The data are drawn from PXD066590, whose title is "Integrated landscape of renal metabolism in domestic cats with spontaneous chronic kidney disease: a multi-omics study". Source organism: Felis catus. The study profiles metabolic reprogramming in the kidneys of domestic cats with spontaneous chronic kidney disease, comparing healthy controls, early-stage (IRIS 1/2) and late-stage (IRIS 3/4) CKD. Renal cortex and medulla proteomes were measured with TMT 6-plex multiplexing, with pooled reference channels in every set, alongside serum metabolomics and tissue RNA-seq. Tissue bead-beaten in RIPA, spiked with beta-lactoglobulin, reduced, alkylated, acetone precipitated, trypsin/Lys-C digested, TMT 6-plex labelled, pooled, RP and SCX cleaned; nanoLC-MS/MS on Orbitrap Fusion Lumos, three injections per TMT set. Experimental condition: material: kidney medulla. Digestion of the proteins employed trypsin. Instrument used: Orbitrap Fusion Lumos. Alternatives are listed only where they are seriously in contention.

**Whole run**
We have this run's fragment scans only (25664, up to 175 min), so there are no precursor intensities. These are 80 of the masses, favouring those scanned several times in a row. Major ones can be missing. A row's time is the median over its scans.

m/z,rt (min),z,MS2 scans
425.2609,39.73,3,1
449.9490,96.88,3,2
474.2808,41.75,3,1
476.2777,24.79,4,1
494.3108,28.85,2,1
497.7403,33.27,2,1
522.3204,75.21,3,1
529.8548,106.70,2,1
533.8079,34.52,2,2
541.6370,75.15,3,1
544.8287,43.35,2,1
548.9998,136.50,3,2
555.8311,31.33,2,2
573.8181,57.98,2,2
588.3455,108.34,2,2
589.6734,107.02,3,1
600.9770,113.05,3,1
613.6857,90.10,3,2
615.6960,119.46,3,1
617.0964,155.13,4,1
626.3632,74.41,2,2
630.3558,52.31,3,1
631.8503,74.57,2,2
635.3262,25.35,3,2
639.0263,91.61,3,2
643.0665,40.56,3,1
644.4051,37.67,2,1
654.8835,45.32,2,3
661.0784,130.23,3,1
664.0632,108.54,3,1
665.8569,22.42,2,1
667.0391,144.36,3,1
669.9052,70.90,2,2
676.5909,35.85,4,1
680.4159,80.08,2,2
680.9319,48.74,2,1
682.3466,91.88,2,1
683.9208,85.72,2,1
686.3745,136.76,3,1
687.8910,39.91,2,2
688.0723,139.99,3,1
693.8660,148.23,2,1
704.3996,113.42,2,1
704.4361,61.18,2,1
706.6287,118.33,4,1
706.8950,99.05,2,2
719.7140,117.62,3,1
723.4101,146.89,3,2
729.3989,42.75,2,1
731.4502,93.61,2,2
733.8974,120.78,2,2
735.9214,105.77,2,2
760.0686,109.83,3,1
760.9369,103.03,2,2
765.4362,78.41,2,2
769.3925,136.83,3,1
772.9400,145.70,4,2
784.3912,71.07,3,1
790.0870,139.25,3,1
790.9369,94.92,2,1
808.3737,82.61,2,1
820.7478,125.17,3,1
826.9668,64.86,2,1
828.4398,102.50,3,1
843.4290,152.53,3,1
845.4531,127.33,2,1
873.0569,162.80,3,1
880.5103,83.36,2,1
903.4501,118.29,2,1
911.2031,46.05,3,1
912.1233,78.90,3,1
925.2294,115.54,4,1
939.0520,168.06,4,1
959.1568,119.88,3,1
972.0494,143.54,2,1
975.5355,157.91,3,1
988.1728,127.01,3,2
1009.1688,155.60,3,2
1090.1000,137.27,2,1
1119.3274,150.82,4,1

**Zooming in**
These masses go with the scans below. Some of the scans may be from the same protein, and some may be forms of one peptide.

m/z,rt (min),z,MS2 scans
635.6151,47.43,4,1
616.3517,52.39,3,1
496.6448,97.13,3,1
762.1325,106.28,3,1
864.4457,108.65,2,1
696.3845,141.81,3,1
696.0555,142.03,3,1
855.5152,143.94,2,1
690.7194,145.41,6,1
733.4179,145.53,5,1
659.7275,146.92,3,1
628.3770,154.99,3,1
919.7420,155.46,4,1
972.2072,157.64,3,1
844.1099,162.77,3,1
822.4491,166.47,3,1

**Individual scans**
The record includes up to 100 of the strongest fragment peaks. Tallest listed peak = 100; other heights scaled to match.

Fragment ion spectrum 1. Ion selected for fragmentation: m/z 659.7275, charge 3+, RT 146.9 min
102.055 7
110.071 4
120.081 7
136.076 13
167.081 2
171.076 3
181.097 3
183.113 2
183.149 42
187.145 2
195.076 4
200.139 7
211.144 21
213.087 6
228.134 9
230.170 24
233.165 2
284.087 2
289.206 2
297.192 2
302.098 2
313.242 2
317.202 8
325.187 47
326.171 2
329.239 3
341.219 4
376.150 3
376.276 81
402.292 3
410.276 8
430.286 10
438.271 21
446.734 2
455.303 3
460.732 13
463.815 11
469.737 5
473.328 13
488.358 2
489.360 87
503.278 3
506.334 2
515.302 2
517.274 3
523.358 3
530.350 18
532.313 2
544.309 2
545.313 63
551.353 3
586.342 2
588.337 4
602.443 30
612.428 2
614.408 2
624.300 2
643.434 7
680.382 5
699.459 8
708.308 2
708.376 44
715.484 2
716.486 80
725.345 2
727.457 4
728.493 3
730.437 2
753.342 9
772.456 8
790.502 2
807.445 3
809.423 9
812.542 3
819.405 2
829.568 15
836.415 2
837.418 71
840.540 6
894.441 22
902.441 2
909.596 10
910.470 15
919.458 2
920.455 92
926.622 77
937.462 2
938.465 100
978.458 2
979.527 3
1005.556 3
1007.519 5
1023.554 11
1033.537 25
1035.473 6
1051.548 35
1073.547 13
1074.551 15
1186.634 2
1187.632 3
Candidates, best first:
  (tmt)-SIDYETIPINLIK(tmt) (99%)
Source protein: maleylacetoacetate isomerase (GSTZ1, A0ABI7ZNH4)
Labelled peaks:
y1 +K(tmt)	376.276
y2 +I	489.360
y3 +L	602.443
y4 +N	716.486
y5 +I	829.568
y6 +P	926.622
y6++	463.815
b1 +(tmt)-S	317.202
b2 +I	430.286
b3 +D	545.313
b4 +Y	708.376
b5 +E	837.418
b6 +T	938.465
b7 +I	1051.548
y4-NH3	699.459
y5-NH3	812.542
y6-NH3	909.596
y6-NH3++	455.303
b5-H2O	819.405
b6-H2O	920.455
b7-H2O	1033.537
a1	289.206
a2	402.292
a4	680.382
a5	809.423
a6	910.470
a7	1023.554
internal IP-CO	183.149
internal IN-CO	200.139
internal IP	211.144
internal IN	228.134
internal PIN	325.187
internal INL	341.219
internal IPIN	438.271
internal PINLI	551.353
E immonium	102.055
Y immonium	136.076
intact tag	230.170

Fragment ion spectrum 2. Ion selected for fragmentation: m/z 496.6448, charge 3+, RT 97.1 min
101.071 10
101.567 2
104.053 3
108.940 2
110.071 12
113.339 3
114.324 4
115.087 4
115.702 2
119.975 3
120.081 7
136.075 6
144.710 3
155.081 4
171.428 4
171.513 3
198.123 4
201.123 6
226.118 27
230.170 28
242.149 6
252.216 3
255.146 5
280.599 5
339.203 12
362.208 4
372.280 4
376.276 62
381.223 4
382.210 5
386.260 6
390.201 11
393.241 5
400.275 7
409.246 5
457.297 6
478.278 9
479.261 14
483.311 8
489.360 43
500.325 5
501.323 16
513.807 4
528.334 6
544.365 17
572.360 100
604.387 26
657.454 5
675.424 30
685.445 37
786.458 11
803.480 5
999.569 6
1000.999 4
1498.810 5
Candidates, best first:
  (tmt)-GITALQADIK(tmt) (99%)
Source protein: polyribonucleotide nucleotidyltransferase (PNPT1, A0ABI7VQZ0)
Labelled peaks:
y1 +K(tmt)	376.276
y2 +I	489.360
y3 +D	604.387
y4 +A	675.424
y5 +Q	803.480
b2 +(tmt)-GI	400.275
b3 +T	501.323
b4 +A	572.360
b5 +L	685.445
b8 +QAD	999.569
y5-NH3	786.458
y5-H2O++	393.241
b3-H2O	483.311
a2	372.280
a4	544.365
a5	657.454
internal LQ	242.149
Q immonium	101.071
intact tag	230.170

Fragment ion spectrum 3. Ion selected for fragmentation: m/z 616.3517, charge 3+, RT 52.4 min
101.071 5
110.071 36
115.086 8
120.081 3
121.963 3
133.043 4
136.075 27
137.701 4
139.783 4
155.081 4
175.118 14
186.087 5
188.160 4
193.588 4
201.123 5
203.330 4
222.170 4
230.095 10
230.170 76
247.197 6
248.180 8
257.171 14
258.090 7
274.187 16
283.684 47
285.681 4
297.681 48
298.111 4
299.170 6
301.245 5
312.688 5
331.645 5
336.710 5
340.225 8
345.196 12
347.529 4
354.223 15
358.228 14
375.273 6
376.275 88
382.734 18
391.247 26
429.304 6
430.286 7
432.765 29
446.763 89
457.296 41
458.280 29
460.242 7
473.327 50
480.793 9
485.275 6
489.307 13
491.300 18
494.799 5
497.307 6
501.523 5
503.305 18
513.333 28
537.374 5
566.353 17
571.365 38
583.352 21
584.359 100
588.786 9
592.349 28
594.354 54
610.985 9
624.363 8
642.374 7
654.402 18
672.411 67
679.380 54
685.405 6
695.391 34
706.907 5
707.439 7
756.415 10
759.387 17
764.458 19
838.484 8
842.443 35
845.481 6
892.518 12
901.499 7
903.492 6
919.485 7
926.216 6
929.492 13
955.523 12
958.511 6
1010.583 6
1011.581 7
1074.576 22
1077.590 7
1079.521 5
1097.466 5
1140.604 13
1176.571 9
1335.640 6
Candidates, best first:
  (tmt)-QVHIGQLYSTDK(tmt) (99%)
Source protein: Complex 1 LYR protein domain-containing protein (LYRM4, A0ABI7XZF1)
Labelled peaks:
y1 +K(tmt)	376.275
y2 +D	491.300
y3 +T	592.349
y4 +S	679.380
y5 +Y	842.443
y6 +L	955.523
y8 +GQ	1140.604
b1 +(tmt)-Q	358.228
b2 +V	457.296
b3 +H	594.354
b3++	297.681
b4 +I	707.439
b4++	354.223
b5 +G	764.458
b5++	382.734
b6 +Q	892.518
b6++	446.763
b7++ +L	503.305
a2	429.304
internal IGQ	299.170
Q immonium	101.071
H immonium	110.071
Y immonium	136.075
intact tag	230.170

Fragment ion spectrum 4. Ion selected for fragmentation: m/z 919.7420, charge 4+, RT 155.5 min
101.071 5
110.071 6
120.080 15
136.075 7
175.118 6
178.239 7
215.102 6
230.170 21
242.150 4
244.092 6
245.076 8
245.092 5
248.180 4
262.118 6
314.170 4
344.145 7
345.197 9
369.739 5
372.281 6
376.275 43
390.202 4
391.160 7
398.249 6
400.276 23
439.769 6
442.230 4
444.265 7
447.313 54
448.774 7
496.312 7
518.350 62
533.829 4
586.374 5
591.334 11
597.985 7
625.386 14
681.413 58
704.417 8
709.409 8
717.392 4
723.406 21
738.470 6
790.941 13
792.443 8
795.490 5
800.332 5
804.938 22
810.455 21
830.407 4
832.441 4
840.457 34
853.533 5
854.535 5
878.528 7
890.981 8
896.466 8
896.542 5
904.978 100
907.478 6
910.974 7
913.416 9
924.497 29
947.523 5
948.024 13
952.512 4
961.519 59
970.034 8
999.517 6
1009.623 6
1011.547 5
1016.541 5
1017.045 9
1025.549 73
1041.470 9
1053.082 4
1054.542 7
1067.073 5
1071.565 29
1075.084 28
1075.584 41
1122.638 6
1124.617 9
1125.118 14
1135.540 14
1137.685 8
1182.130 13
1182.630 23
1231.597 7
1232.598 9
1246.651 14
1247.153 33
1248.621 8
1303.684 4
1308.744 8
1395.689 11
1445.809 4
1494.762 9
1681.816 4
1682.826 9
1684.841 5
Candidates, best first:
  (tmt)-GLPQLGTLGAGNHYAEIQVVDEIFNEYAAK(tmt) (99%)
Source protein: RNA-splicing ligase RtcB homolog (RTCB, A0ABI7ZBM5)
Labelled peaks:
y1 +K(tmt)	376.275
y2 +A	447.313
y3 +A	518.350
y4 +Y	681.413
y5 +E	810.455
y6 +N	924.497
y7 +F	1071.565
b2 +(tmt)-GL	400.276
b4 +PQ	625.386
b5 +L	738.470
b6 +G	795.490
b7 +T	896.542
b8 +L	1009.623
b10 +GA	1137.685
b12 +GN	1308.744
b13 +H	1445.809
b13++	723.406
b14++ +Y	804.938
b15++ +A	840.457
b16++ +E	904.978
b17++ +I	961.519
b18++ +Q	1025.549
b19++ +V	1075.084
b20++ +V	1124.617
b21++ +D	1182.130
b22++ +E	1246.651
y5-H2O	792.443
y6-NH3	907.478
y7-NH3	1054.542
b7-H2O	878.528
b16-NH3++	896.466
b17-H2O++	952.512
b18-H2O++	1016.541
b18-NH3++	1017.045
a2	372.281
internal VD	215.102
internal QL	242.150
internal NE	244.092
internal DE	245.076
internal FN	262.118
internal AEI	314.170
internal VDE	344.145
internal EIF	390.202
internal FNE	391.160
internal AEIQ	442.230
Q immonium	101.071
H immonium	110.071
F immonium	120.080
Y immonium	136.075
intact tag	230.170
b19++ M+1	1075.584
b20++ M+1	1125.118
b21++ M+1	1182.630
b22++ M+1	1247.153

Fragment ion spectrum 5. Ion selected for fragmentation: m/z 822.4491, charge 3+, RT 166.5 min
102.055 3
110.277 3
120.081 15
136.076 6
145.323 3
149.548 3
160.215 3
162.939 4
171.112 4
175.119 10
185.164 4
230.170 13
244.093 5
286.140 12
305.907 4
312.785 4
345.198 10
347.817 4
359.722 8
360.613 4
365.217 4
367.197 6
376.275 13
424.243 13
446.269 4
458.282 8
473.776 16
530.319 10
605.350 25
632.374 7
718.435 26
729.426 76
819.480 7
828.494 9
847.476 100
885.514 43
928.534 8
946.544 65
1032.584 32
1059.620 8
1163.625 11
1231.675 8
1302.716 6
Candidates, best first:
  (tmt)-DLFLEVLGDAMFGVPSVTVAR (99%)
Source protein: Carboxylic ester hydrolase (CES-K1, Q766D7)
Labelled peaks:
y1 +R	175.119
y4 +TVA	446.269
y6 +SV	632.374
y7 +P	729.426
y7++	365.217
y8 +V	828.494
y9 +G	885.514
y10 +F	1032.584
y11 +M	1163.625
b1 +(tmt)-D	345.198
b2 +L	458.282
b3 +F	605.350
b4 +L	718.435
b5 +E	847.476
b6 +V	946.544
b7 +L	1059.620
b9 +GD	1231.675
b10 +A	1302.716
b6-H2O	928.534
a5	819.480
internal LG	171.112
internal GDA	244.093
internal LGD	286.140
E immonium	102.055
F immonium	120.081
intact tag	230.170

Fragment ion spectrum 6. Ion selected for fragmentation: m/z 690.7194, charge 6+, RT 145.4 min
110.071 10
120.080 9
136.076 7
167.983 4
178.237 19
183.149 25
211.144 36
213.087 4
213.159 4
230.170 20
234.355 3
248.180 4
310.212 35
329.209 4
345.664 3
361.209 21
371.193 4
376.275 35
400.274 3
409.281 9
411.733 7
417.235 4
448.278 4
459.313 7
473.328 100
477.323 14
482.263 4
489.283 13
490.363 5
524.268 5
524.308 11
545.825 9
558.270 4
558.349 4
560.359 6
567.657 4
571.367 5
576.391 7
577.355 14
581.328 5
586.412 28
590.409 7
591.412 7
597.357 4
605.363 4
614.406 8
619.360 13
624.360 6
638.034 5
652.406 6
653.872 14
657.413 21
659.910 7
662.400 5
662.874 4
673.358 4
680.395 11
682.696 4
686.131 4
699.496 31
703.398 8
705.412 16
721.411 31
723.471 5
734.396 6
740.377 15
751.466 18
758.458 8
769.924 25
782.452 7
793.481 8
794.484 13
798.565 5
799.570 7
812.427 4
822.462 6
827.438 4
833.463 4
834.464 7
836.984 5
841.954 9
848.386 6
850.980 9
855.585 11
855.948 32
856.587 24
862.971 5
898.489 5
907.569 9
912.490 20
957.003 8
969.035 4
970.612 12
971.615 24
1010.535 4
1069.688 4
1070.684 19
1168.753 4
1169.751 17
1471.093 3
Candidates, best first:
  (tmt)-M(ox)K(tmt)FFTIDLYGDSREN(deam)HAFLPIVVDGVLLPK(tmt) (85%)
  something else (15%)
Source protein: Carboxylic ester hydrolase (CES-K1, Q766D7)
Labelled peaks:
y1 +K(tmt)	376.275
y2 +P	473.328
y3 +L	586.412
y4 +L	699.496
y5 +V	798.565
y6 +G	855.585
y7 +D	970.612
y8 +V	1069.688
y9 +V	1168.753
internal PIV	310.212
internal VVDG	371.193
internal PIVV	409.281
internal PIVVD	524.308
internal PIVVDG	581.328
internal K(tmt)FF	652.406
H immonium	110.071
F immonium	120.080
Y immonium	136.076
intact tag	230.170

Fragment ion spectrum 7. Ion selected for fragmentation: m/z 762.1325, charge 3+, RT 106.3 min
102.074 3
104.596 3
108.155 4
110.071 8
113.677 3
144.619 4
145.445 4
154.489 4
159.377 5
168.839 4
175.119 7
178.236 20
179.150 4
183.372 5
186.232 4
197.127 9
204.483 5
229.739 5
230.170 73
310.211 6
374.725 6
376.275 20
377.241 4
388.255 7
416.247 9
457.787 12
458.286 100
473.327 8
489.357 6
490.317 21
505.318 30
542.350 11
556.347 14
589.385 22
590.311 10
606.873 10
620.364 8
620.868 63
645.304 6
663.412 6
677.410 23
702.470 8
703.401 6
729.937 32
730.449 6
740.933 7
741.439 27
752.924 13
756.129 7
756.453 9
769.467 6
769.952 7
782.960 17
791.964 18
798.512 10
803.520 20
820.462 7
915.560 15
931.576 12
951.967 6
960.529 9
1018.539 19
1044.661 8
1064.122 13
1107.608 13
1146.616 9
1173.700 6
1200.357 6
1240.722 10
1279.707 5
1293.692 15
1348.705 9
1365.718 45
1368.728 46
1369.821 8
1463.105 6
Candidates, best first:
  (tmt)-NVK(tmt)DPVEIQTLVNK(tmt) (99%)
Source protein: Complex 1 LYR protein domain-containing protein (LYRM4, A0ABI7XZF1)
Labelled peaks:
y1 +K(tmt)	376.275
y2 +N	490.317
y3 +V	589.385
y4 +L	702.470
y5 +T	803.520
y6 +Q	931.576
y7 +I	1044.661
y8 +E	1173.700
y10 +PV	1369.821
b4	915.560
b4++	458.286
b6++ +PV	556.347
b7 +E	1240.722
b7++	620.868
b8++ +I	677.410
b9++ +Q	741.439
b10++ +T	791.964
b10-H2O++	782.960
prec-H2O+++	756.129
prec-NH3+++	756.453
internal PV	197.127
intact tag	230.170

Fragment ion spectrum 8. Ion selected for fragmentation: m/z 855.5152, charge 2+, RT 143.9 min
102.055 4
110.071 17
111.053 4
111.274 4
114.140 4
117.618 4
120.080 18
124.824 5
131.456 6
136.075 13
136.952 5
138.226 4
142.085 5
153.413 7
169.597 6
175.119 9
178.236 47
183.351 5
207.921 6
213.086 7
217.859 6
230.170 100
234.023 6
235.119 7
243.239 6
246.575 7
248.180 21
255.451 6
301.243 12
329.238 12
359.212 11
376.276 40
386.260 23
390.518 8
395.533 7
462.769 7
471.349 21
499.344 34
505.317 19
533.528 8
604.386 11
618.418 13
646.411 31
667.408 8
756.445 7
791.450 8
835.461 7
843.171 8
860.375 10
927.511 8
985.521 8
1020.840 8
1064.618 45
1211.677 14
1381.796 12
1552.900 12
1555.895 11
Candidates, best first:
  (tmt)-VGIFPISYVEK(tmt) (99%)
Source protein: Sorbin and SH3 domain containing 2 (SORBS2, A0ABI7X4B2)
Labelled peaks:
y1 +K(tmt)	376.276
y2 +E	505.317
y3 +V	604.386
y7	1064.618
y8 +F	1211.677
y10 +GI	1381.796
b1 +(tmt)-V	329.238
b2 +G	386.260
b3 +I	499.344
b4 +F	646.411
a1	301.243
a3	471.349
a4	618.418
E immonium	102.055
F immonium	120.080
Y immonium	136.075
intact tag	230.170

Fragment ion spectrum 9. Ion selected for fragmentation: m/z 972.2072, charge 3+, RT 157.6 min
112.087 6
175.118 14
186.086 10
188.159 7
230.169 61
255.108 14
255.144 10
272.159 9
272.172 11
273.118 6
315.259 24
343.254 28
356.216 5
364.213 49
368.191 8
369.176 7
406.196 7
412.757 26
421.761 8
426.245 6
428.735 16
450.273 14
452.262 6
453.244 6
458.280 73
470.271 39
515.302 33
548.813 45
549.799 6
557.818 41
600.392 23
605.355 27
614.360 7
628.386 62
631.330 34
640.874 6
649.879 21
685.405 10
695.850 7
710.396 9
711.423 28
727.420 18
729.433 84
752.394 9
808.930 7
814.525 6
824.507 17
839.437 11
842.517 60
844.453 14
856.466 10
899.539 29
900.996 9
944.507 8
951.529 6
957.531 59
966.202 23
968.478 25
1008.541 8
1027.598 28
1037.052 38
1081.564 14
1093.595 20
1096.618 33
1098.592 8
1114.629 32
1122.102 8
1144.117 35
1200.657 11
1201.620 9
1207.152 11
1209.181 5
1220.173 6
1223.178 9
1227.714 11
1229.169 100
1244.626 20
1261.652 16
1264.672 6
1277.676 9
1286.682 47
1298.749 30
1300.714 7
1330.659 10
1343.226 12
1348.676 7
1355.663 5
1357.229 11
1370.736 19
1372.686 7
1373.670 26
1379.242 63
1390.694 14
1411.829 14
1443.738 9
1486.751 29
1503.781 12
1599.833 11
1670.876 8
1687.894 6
Candidates, best first:
  (tmt)-IDGITIGQSLAIIEYLEETRPTPR (99%)
Source protein: maleylacetoacetate isomerase (GSTZ1, A0ABI7ZNH4)
Labelled peaks:
y1 +R	175.118
y2 +P	272.172
y4 +PT	470.271
y6 +TR	727.420
y6++	364.213
y7 +E	856.466
y7++	428.735
y9 +LE	1098.592
y9++	549.799
y10 +Y	1261.652
y10++	631.330
y11 +E	1390.694
y11++	695.850
y12 +I	1503.781
y12++	752.394
y13++ +I	808.930
y14 +A	1687.894
y14++	844.453
y15++ +L	900.996
y16++ +S	944.507
y17++ +Q	1008.541
y18++ +G	1037.052
y19++ +I	1093.595
y20++ +T	1144.117
y21++ +I	1200.657
y22++ +G	1229.169
y23++ +D	1286.682
b1 +(tmt)-I	343.254
b2 +D	458.280
b3 +G	515.302
b4 +I	628.386
b5 +T	729.433
b6 +I	842.517
b7 +G	899.539
b8 +Q	1027.598
b9 +S	1114.629
b10 +L	1227.714
b11 +A	1298.749
b12 +I	1411.829
b20++	1223.178
y2-NH3	255.144
y4-H2O	452.262
y4-NH3	453.244
y6-NH3	710.396
y7-NH3	839.437
y8-NH3	968.478
y9-NH3	1081.564
y10-NH3	1244.626
y11-H2O	1372.686
y11-NH3	1373.670
y12-NH3	1486.751
y13-NH3	1599.833
y14-NH3	1670.876
y22-H2O++	1220.173
y23-H2O++	1277.676
b5-H2O	711.423
b6-H2O	824.507
b9-H2O	1096.618
a1	315.259
a4	600.392
a6	814.525
prec-H2O+++	966.202
internal GQ	186.086
internal GQS-H2O	255.108
internal GIT	272.159
internal GQS	273.118
internal IIE	356.216
internal IEY	406.196
R-NH3 immonium	112.087
intact tag	230.169

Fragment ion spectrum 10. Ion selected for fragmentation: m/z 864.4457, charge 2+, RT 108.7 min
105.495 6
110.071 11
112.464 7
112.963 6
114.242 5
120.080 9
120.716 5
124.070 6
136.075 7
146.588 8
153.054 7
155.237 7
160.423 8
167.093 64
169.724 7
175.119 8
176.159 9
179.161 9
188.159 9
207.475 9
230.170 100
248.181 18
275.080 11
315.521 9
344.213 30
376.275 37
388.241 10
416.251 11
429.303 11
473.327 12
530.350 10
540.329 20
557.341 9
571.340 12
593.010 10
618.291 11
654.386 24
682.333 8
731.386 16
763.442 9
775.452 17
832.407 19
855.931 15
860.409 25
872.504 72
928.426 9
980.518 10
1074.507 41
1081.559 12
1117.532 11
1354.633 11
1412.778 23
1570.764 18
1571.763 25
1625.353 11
Candidates, best first:
  (tmt)-NINC(cam)EVDMFK(tmt) (98%)
Source protein: polyribonucleotide nucleotidyltransferase (PNPT1, A0ABI7VQZ0)
Labelled peaks:
y1 +K(tmt)	376.275
y3 +MF	654.386
b1 +(tmt)-N	344.213
b3 +IN	571.340
b5 +C(cam)E	860.409
b7 +VD	1074.507
a2	429.303
prec-NH3++	855.931
F immonium	120.080
intact tag	230.170

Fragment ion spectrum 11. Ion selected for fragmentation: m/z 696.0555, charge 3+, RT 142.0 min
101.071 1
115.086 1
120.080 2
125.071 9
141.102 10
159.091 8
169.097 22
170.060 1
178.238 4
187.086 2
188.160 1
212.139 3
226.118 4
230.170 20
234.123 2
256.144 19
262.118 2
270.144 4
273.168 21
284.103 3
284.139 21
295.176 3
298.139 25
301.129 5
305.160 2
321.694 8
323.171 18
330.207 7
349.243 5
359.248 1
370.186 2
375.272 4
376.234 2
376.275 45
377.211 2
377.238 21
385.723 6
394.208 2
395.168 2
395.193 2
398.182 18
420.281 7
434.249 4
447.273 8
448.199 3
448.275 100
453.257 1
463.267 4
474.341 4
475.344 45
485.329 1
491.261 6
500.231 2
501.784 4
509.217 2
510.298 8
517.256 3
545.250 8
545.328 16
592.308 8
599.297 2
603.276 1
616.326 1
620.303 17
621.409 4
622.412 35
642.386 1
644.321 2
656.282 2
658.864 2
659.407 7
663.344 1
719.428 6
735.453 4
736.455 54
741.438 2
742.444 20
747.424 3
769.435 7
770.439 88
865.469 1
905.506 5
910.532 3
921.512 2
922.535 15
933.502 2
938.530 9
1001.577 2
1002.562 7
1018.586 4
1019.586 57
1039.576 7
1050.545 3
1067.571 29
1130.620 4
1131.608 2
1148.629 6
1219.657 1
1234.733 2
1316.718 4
Candidates, best first:
  (tmt)-FAPPQPAEPWNFVK(tmt) (99%)
Source protein: Carboxylic ester hydrolase (CES-K1, Q766D7)
Labelled peaks:
y1 +K(tmt)	376.275
y2 +V	475.344
y3 +F	622.412
y4 +N	736.455
y5 +W	922.535
y6 +P	1019.586
y6++	510.298
y7 +E	1148.629
y8 +A	1219.657
y9 +P	1316.718
y9++	658.864
b1 +(tmt)-F	377.238
b2 +A	448.275
b3 +P	545.328
b4 +P	642.386
b5 +Q	770.439
b7 +PA	938.530
b8 +E	1067.571
y1-NH3	359.248
y4-NH3	719.428
y5-NH3	905.506
y5-NH3++	453.257
y6-NH3	1002.562
y6-NH3++	501.784
y7-H2O	1130.620
y7-NH3	1131.608
b8-NH3	1050.545
a1	349.243
a2	420.281
a5	742.444
a7	910.532
a8	1039.576
internal AP-CO	141.102
internal AP	169.097
internal PQ	226.118
internal NF-CO	234.123
internal PW-CO	256.144
internal NF	262.118
internal PW	284.139
internal PAE	298.139
internal WN	301.129
internal PPQ	323.171
internal APPQ	394.208
internal PAEP	395.193
internal PWN	398.182
internal WNF	448.199
internal PPQPA	491.261
internal PWNF	545.250
internal PPQPAE	620.303
internal PWNFV	644.321
Q immonium	101.071
F immonium	120.080
W immonium	159.091
intact tag	230.170

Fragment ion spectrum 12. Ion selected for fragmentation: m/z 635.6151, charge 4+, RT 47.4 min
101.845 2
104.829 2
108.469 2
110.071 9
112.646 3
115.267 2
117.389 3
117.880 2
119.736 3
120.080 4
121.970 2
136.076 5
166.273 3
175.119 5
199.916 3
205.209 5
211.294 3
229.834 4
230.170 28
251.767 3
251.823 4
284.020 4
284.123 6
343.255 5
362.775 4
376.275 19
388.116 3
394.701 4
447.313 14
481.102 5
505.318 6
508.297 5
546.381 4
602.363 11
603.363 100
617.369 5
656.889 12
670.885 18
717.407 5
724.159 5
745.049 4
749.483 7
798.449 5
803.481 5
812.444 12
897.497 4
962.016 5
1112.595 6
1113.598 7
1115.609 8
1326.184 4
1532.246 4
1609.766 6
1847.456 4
Candidates, best first:
  (tmt)-AQPARPPPPAQPGEIGEAVAK(tmt) (90%)
Source protein: Sorbin and SH3 domain containing 2 (SORBS2, A0ABI7X4B2)
Labelled peaks:
y1 +K(tmt)	376.275
y2 +A	447.313
y3 +V	546.381
y6 +GEA	803.481
b11++	670.885
b14++ +PGE	812.444
b16++ +IG	897.497
b17++ +E	962.016
intact tag	230.170

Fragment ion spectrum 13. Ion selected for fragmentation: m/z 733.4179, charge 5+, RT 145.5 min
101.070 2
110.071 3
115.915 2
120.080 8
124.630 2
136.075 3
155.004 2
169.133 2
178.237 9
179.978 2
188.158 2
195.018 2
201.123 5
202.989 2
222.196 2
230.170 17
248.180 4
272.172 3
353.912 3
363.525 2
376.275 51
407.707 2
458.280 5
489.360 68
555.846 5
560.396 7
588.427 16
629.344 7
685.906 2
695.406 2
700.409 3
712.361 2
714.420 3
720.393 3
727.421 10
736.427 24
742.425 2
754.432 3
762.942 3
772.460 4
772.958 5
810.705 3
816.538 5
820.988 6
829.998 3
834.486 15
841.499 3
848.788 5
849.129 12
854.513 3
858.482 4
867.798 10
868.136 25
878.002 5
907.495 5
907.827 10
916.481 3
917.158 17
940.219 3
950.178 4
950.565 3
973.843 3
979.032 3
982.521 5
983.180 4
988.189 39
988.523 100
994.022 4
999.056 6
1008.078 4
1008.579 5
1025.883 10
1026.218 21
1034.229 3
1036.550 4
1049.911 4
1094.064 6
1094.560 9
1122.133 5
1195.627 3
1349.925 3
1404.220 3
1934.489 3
Candidates, best first:
  (tmt)-IDGNLVIRPYTPVSSDDDK(tmt)GFVDLVIK(tmt) (99%)
Source protein: NADH-cytochrome b5 reductase (CYB5R3, A0A1W7GKK0)
Labelled peaks:
y1 +K(tmt)	376.275
y2 +I	489.360
y3 +V	588.427
y5 +DL	816.538
b2 +(tmt)-ID	458.280
b4 +GN	629.344
b5 +L	742.425
b6 +V	841.499
b8++ +IR	555.846
b10++ +PY	685.906
b11++ +T	736.427
b13++ +PV	834.486
b14++ +S	878.002
b16++ +SD	979.032
b17++ +D	1036.550
b18++ +D	1094.064
b19+++ +K(tmt)	848.788
b20+++ +G	867.798
b23+++ +FVD	988.189
b24+++ +L	1025.883
b11-H2O++	727.421
F immonium	120.080
Y immonium	136.075
intact tag	230.170
b19+++ M+1	849.129
b20+++ M+1	868.136
b23+++ M+1	988.523
b24+++ M+1	1026.218
b18++ M+1	1094.560

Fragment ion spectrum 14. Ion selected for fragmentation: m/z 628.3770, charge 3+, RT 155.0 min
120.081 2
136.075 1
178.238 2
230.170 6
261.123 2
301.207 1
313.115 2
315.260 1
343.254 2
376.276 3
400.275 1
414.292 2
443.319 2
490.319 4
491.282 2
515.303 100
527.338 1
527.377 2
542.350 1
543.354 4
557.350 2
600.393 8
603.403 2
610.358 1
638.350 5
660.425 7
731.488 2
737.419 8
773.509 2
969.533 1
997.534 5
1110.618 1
Candidates, best first:
  (tmt)-FNFVPYIIGINK(tmt) (99%)
Source protein: Carboxylic ester hydrolase (CES-K1, Q766D7)
Labelled peaks:
y1 +K(tmt)	376.276
y2 +N	490.319
y3 +I	603.403
y4 +G	660.425
y5 +I	773.509
b2 +(tmt)-FN	491.282
b3 +F	638.350
b4 +V	737.419
b6 +PY	997.534
b7 +I	1110.618
a3	610.358
a6	969.533
F immonium	120.081
Y immonium	136.075
intact tag	230.170

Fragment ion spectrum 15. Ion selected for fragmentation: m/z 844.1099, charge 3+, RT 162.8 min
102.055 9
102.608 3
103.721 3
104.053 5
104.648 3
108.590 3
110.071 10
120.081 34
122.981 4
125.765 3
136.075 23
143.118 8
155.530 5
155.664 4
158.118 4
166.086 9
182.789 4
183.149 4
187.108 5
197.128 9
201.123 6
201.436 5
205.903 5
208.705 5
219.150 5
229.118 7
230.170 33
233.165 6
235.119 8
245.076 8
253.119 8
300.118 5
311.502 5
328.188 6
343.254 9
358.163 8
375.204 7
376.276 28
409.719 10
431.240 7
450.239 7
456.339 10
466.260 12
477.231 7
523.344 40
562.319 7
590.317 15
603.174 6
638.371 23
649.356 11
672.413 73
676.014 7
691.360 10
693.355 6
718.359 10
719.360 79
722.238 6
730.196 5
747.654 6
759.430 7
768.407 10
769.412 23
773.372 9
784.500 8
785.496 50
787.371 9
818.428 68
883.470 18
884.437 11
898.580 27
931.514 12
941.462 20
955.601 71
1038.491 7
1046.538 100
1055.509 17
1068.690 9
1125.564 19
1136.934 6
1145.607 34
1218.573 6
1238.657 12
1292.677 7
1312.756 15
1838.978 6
Candidates, best first:
  (tmt)-LLTDILGIEDYNGDMDFK(tmt) (99%)
Source protein: polyribonucleotide nucleotidyltransferase (PNPT1, A0ABI7VQZ0)
Labelled peaks:
y1 +K(tmt)	376.276
y2 +F	523.344
y3 +D	638.371
y4 +M	769.412
y5 +D	884.437
y6 +G	941.462
y7 +N	1055.509
y8 +Y	1218.573
b1 +(tmt)-L	343.254
b2 +L	456.339
b4 +TD	672.413
b5 +I	785.496
b6 +L	898.580
b7 +G	955.601
b8 +I	1068.690
b10 +ED	1312.756
internal DI-CO	201.123
internal DI	229.118
internal ED	245.076
internal IED	358.163
E immonium	102.055
M immonium	104.053
F immonium	120.081
Y immonium	136.075
intact tag	230.170

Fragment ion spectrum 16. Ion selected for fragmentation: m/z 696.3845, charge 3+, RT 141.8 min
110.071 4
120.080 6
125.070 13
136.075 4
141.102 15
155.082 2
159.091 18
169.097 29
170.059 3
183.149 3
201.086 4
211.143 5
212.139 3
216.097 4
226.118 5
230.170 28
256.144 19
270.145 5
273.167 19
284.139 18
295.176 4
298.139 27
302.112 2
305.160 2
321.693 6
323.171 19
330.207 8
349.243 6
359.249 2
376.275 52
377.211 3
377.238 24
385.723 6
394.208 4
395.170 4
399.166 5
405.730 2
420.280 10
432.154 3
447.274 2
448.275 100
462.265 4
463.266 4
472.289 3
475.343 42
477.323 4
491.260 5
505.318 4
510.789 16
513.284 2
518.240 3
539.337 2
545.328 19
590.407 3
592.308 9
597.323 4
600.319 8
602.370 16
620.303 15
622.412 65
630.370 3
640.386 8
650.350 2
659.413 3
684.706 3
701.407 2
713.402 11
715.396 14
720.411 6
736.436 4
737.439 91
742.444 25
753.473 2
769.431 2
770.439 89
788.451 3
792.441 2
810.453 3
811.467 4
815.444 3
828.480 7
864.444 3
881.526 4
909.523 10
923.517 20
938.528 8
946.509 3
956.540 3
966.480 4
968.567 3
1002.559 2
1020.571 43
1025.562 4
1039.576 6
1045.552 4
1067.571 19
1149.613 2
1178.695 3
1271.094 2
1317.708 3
Relative to scan 11, the neutral mass is about 0.99 Da heavier. The peaks in common include that scan's b2, b3, b5, b7, b8, y1, y2 and y3. Moved by the same mass, divided by the ion's charge: scan 11's y4 to 737.439, y5 to 923.517, y6 to 1020.571, y6++ to 510.789, y7 to 1149.613.
Candidates, best first:
  (tmt)-FAPPQPAEPWN(deam)FVK(tmt) (99%)
Source protein: Carboxylic ester hydrolase (CES-K1, Q766D7)
Labelled peaks:
y1 +K(tmt)	376.275
y2 +V	475.343
y3 +F	622.412
y4 +N(deam)	737.439
y5 +W	923.517
y5++	462.265
y6 +P	1020.571
y6++	510.789
y7 +E	1149.613
y9 +PA	1317.708
b1 +(tmt)-F	377.238
b2 +A	448.275
b3 +P	545.328
b5 +PQ	770.439
b7 +PA	938.528
b8 +E	1067.571
y1-NH3	359.249
y4-NH3	720.411
y9-H2O++	650.350
a1	349.243
a2	420.280
a5	742.444
a8	1039.576
internal AP-CO	141.102
internal AP	169.097
internal AE	201.086
internal PQ	226.118
internal PW-CO	256.144
internal PW	284.139
internal PAE	298.139
internal WN(deam)	302.112
internal PPQ	323.171
internal APPQ	394.208
internal PWN(deam)	399.166
internal PPQPA	491.260
internal PPQPAE	620.303
F immonium	120.080
W immonium	159.091
intact tag	230.170

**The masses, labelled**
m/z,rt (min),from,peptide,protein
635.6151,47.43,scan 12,(tmt)-AQPARPPPPAQPGEIGEAVAK(tmt),SORBS2
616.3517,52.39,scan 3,(tmt)-QVHIGQLYSTDK(tmt),LYRM4
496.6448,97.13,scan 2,(tmt)-GITALQADIK(tmt),PNPT1
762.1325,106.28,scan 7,(tmt)-NVK(tmt)DPVEIQTLVNK(tmt),LYRM4
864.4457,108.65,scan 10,(tmt)-NINC(cam)EVDMFK(tmt),PNPT1
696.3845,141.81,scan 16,(tmt)-FAPPQPAEPWN(deam)FVK(tmt),CES-K1
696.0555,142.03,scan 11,(tmt)-FAPPQPAEPWNFVK(tmt),CES-K1
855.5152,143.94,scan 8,(tmt)-VGIFPISYVEK(tmt),SORBS2
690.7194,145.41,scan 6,(tmt)-M(ox)K(tmt)FFTIDLYGDSREN(deam)HAFLPIVVDGVLLPK(tmt),CES-K1
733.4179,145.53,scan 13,(tmt)-IDGNLVIRPYTPVSSDDDK(tmt)GFVDLVIK(tmt),CYB5R3
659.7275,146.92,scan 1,(tmt)-SIDYETIPINLIK(tmt),GSTZ1
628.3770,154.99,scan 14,(tmt)-FNFVPYIIGINK(tmt),CES-K1
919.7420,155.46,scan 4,(tmt)-GLPQLGTLGAGNHYAEIQVVDEIFNEYAAK(tmt),RTCB
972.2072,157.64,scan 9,(tmt)-IDGITIGQSLAIIEYLEETRPTPR,GSTZ1
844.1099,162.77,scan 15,(tmt)-LLTDILGIEDYNGDMDFK(tmt),PNPT1
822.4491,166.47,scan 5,(tmt)-DLFLEVLGDAMFGVPSVTVAR,CES-K1

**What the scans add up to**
- Scans 1 and 9: 2 peptides of maleylacetoacetate isomerase (GSTZ1, A0ABI7ZNH4). These scans cover residues 29-41 and 65-88 of its 217 residues.
- Scans 2, 10 and 15: 3 peptides of polyribonucleotide nucleotidyltransferase (PNPT1, A0ABI7VQZ0). These scans cover residues 353-362, 513-530 and 537-546 of its 768 residues.
- Scans 3 and 7: 2 peptides of Complex 1 LYR protein domain-containing protein (LYRM4, A0ABI7XZF1). These scans cover residues 45-58 and 105-116 of its 127 residues.
- Scans 5, 6, 11, 14 and 16: 4 peptides of Carboxylic ester hydrolase (CES-K1, Q766D7). These scans cover residues 66-79, 301-330, 341-352 and 414-434 of its 566 residues.
- Scans 8 and 12: 2 peptides of Sorbin and SH3 domain containing 2 (SORBS2, A0ABI7X4B2). These scans cover residues 1312-1322 and 1329-1349 of its 1504 residues.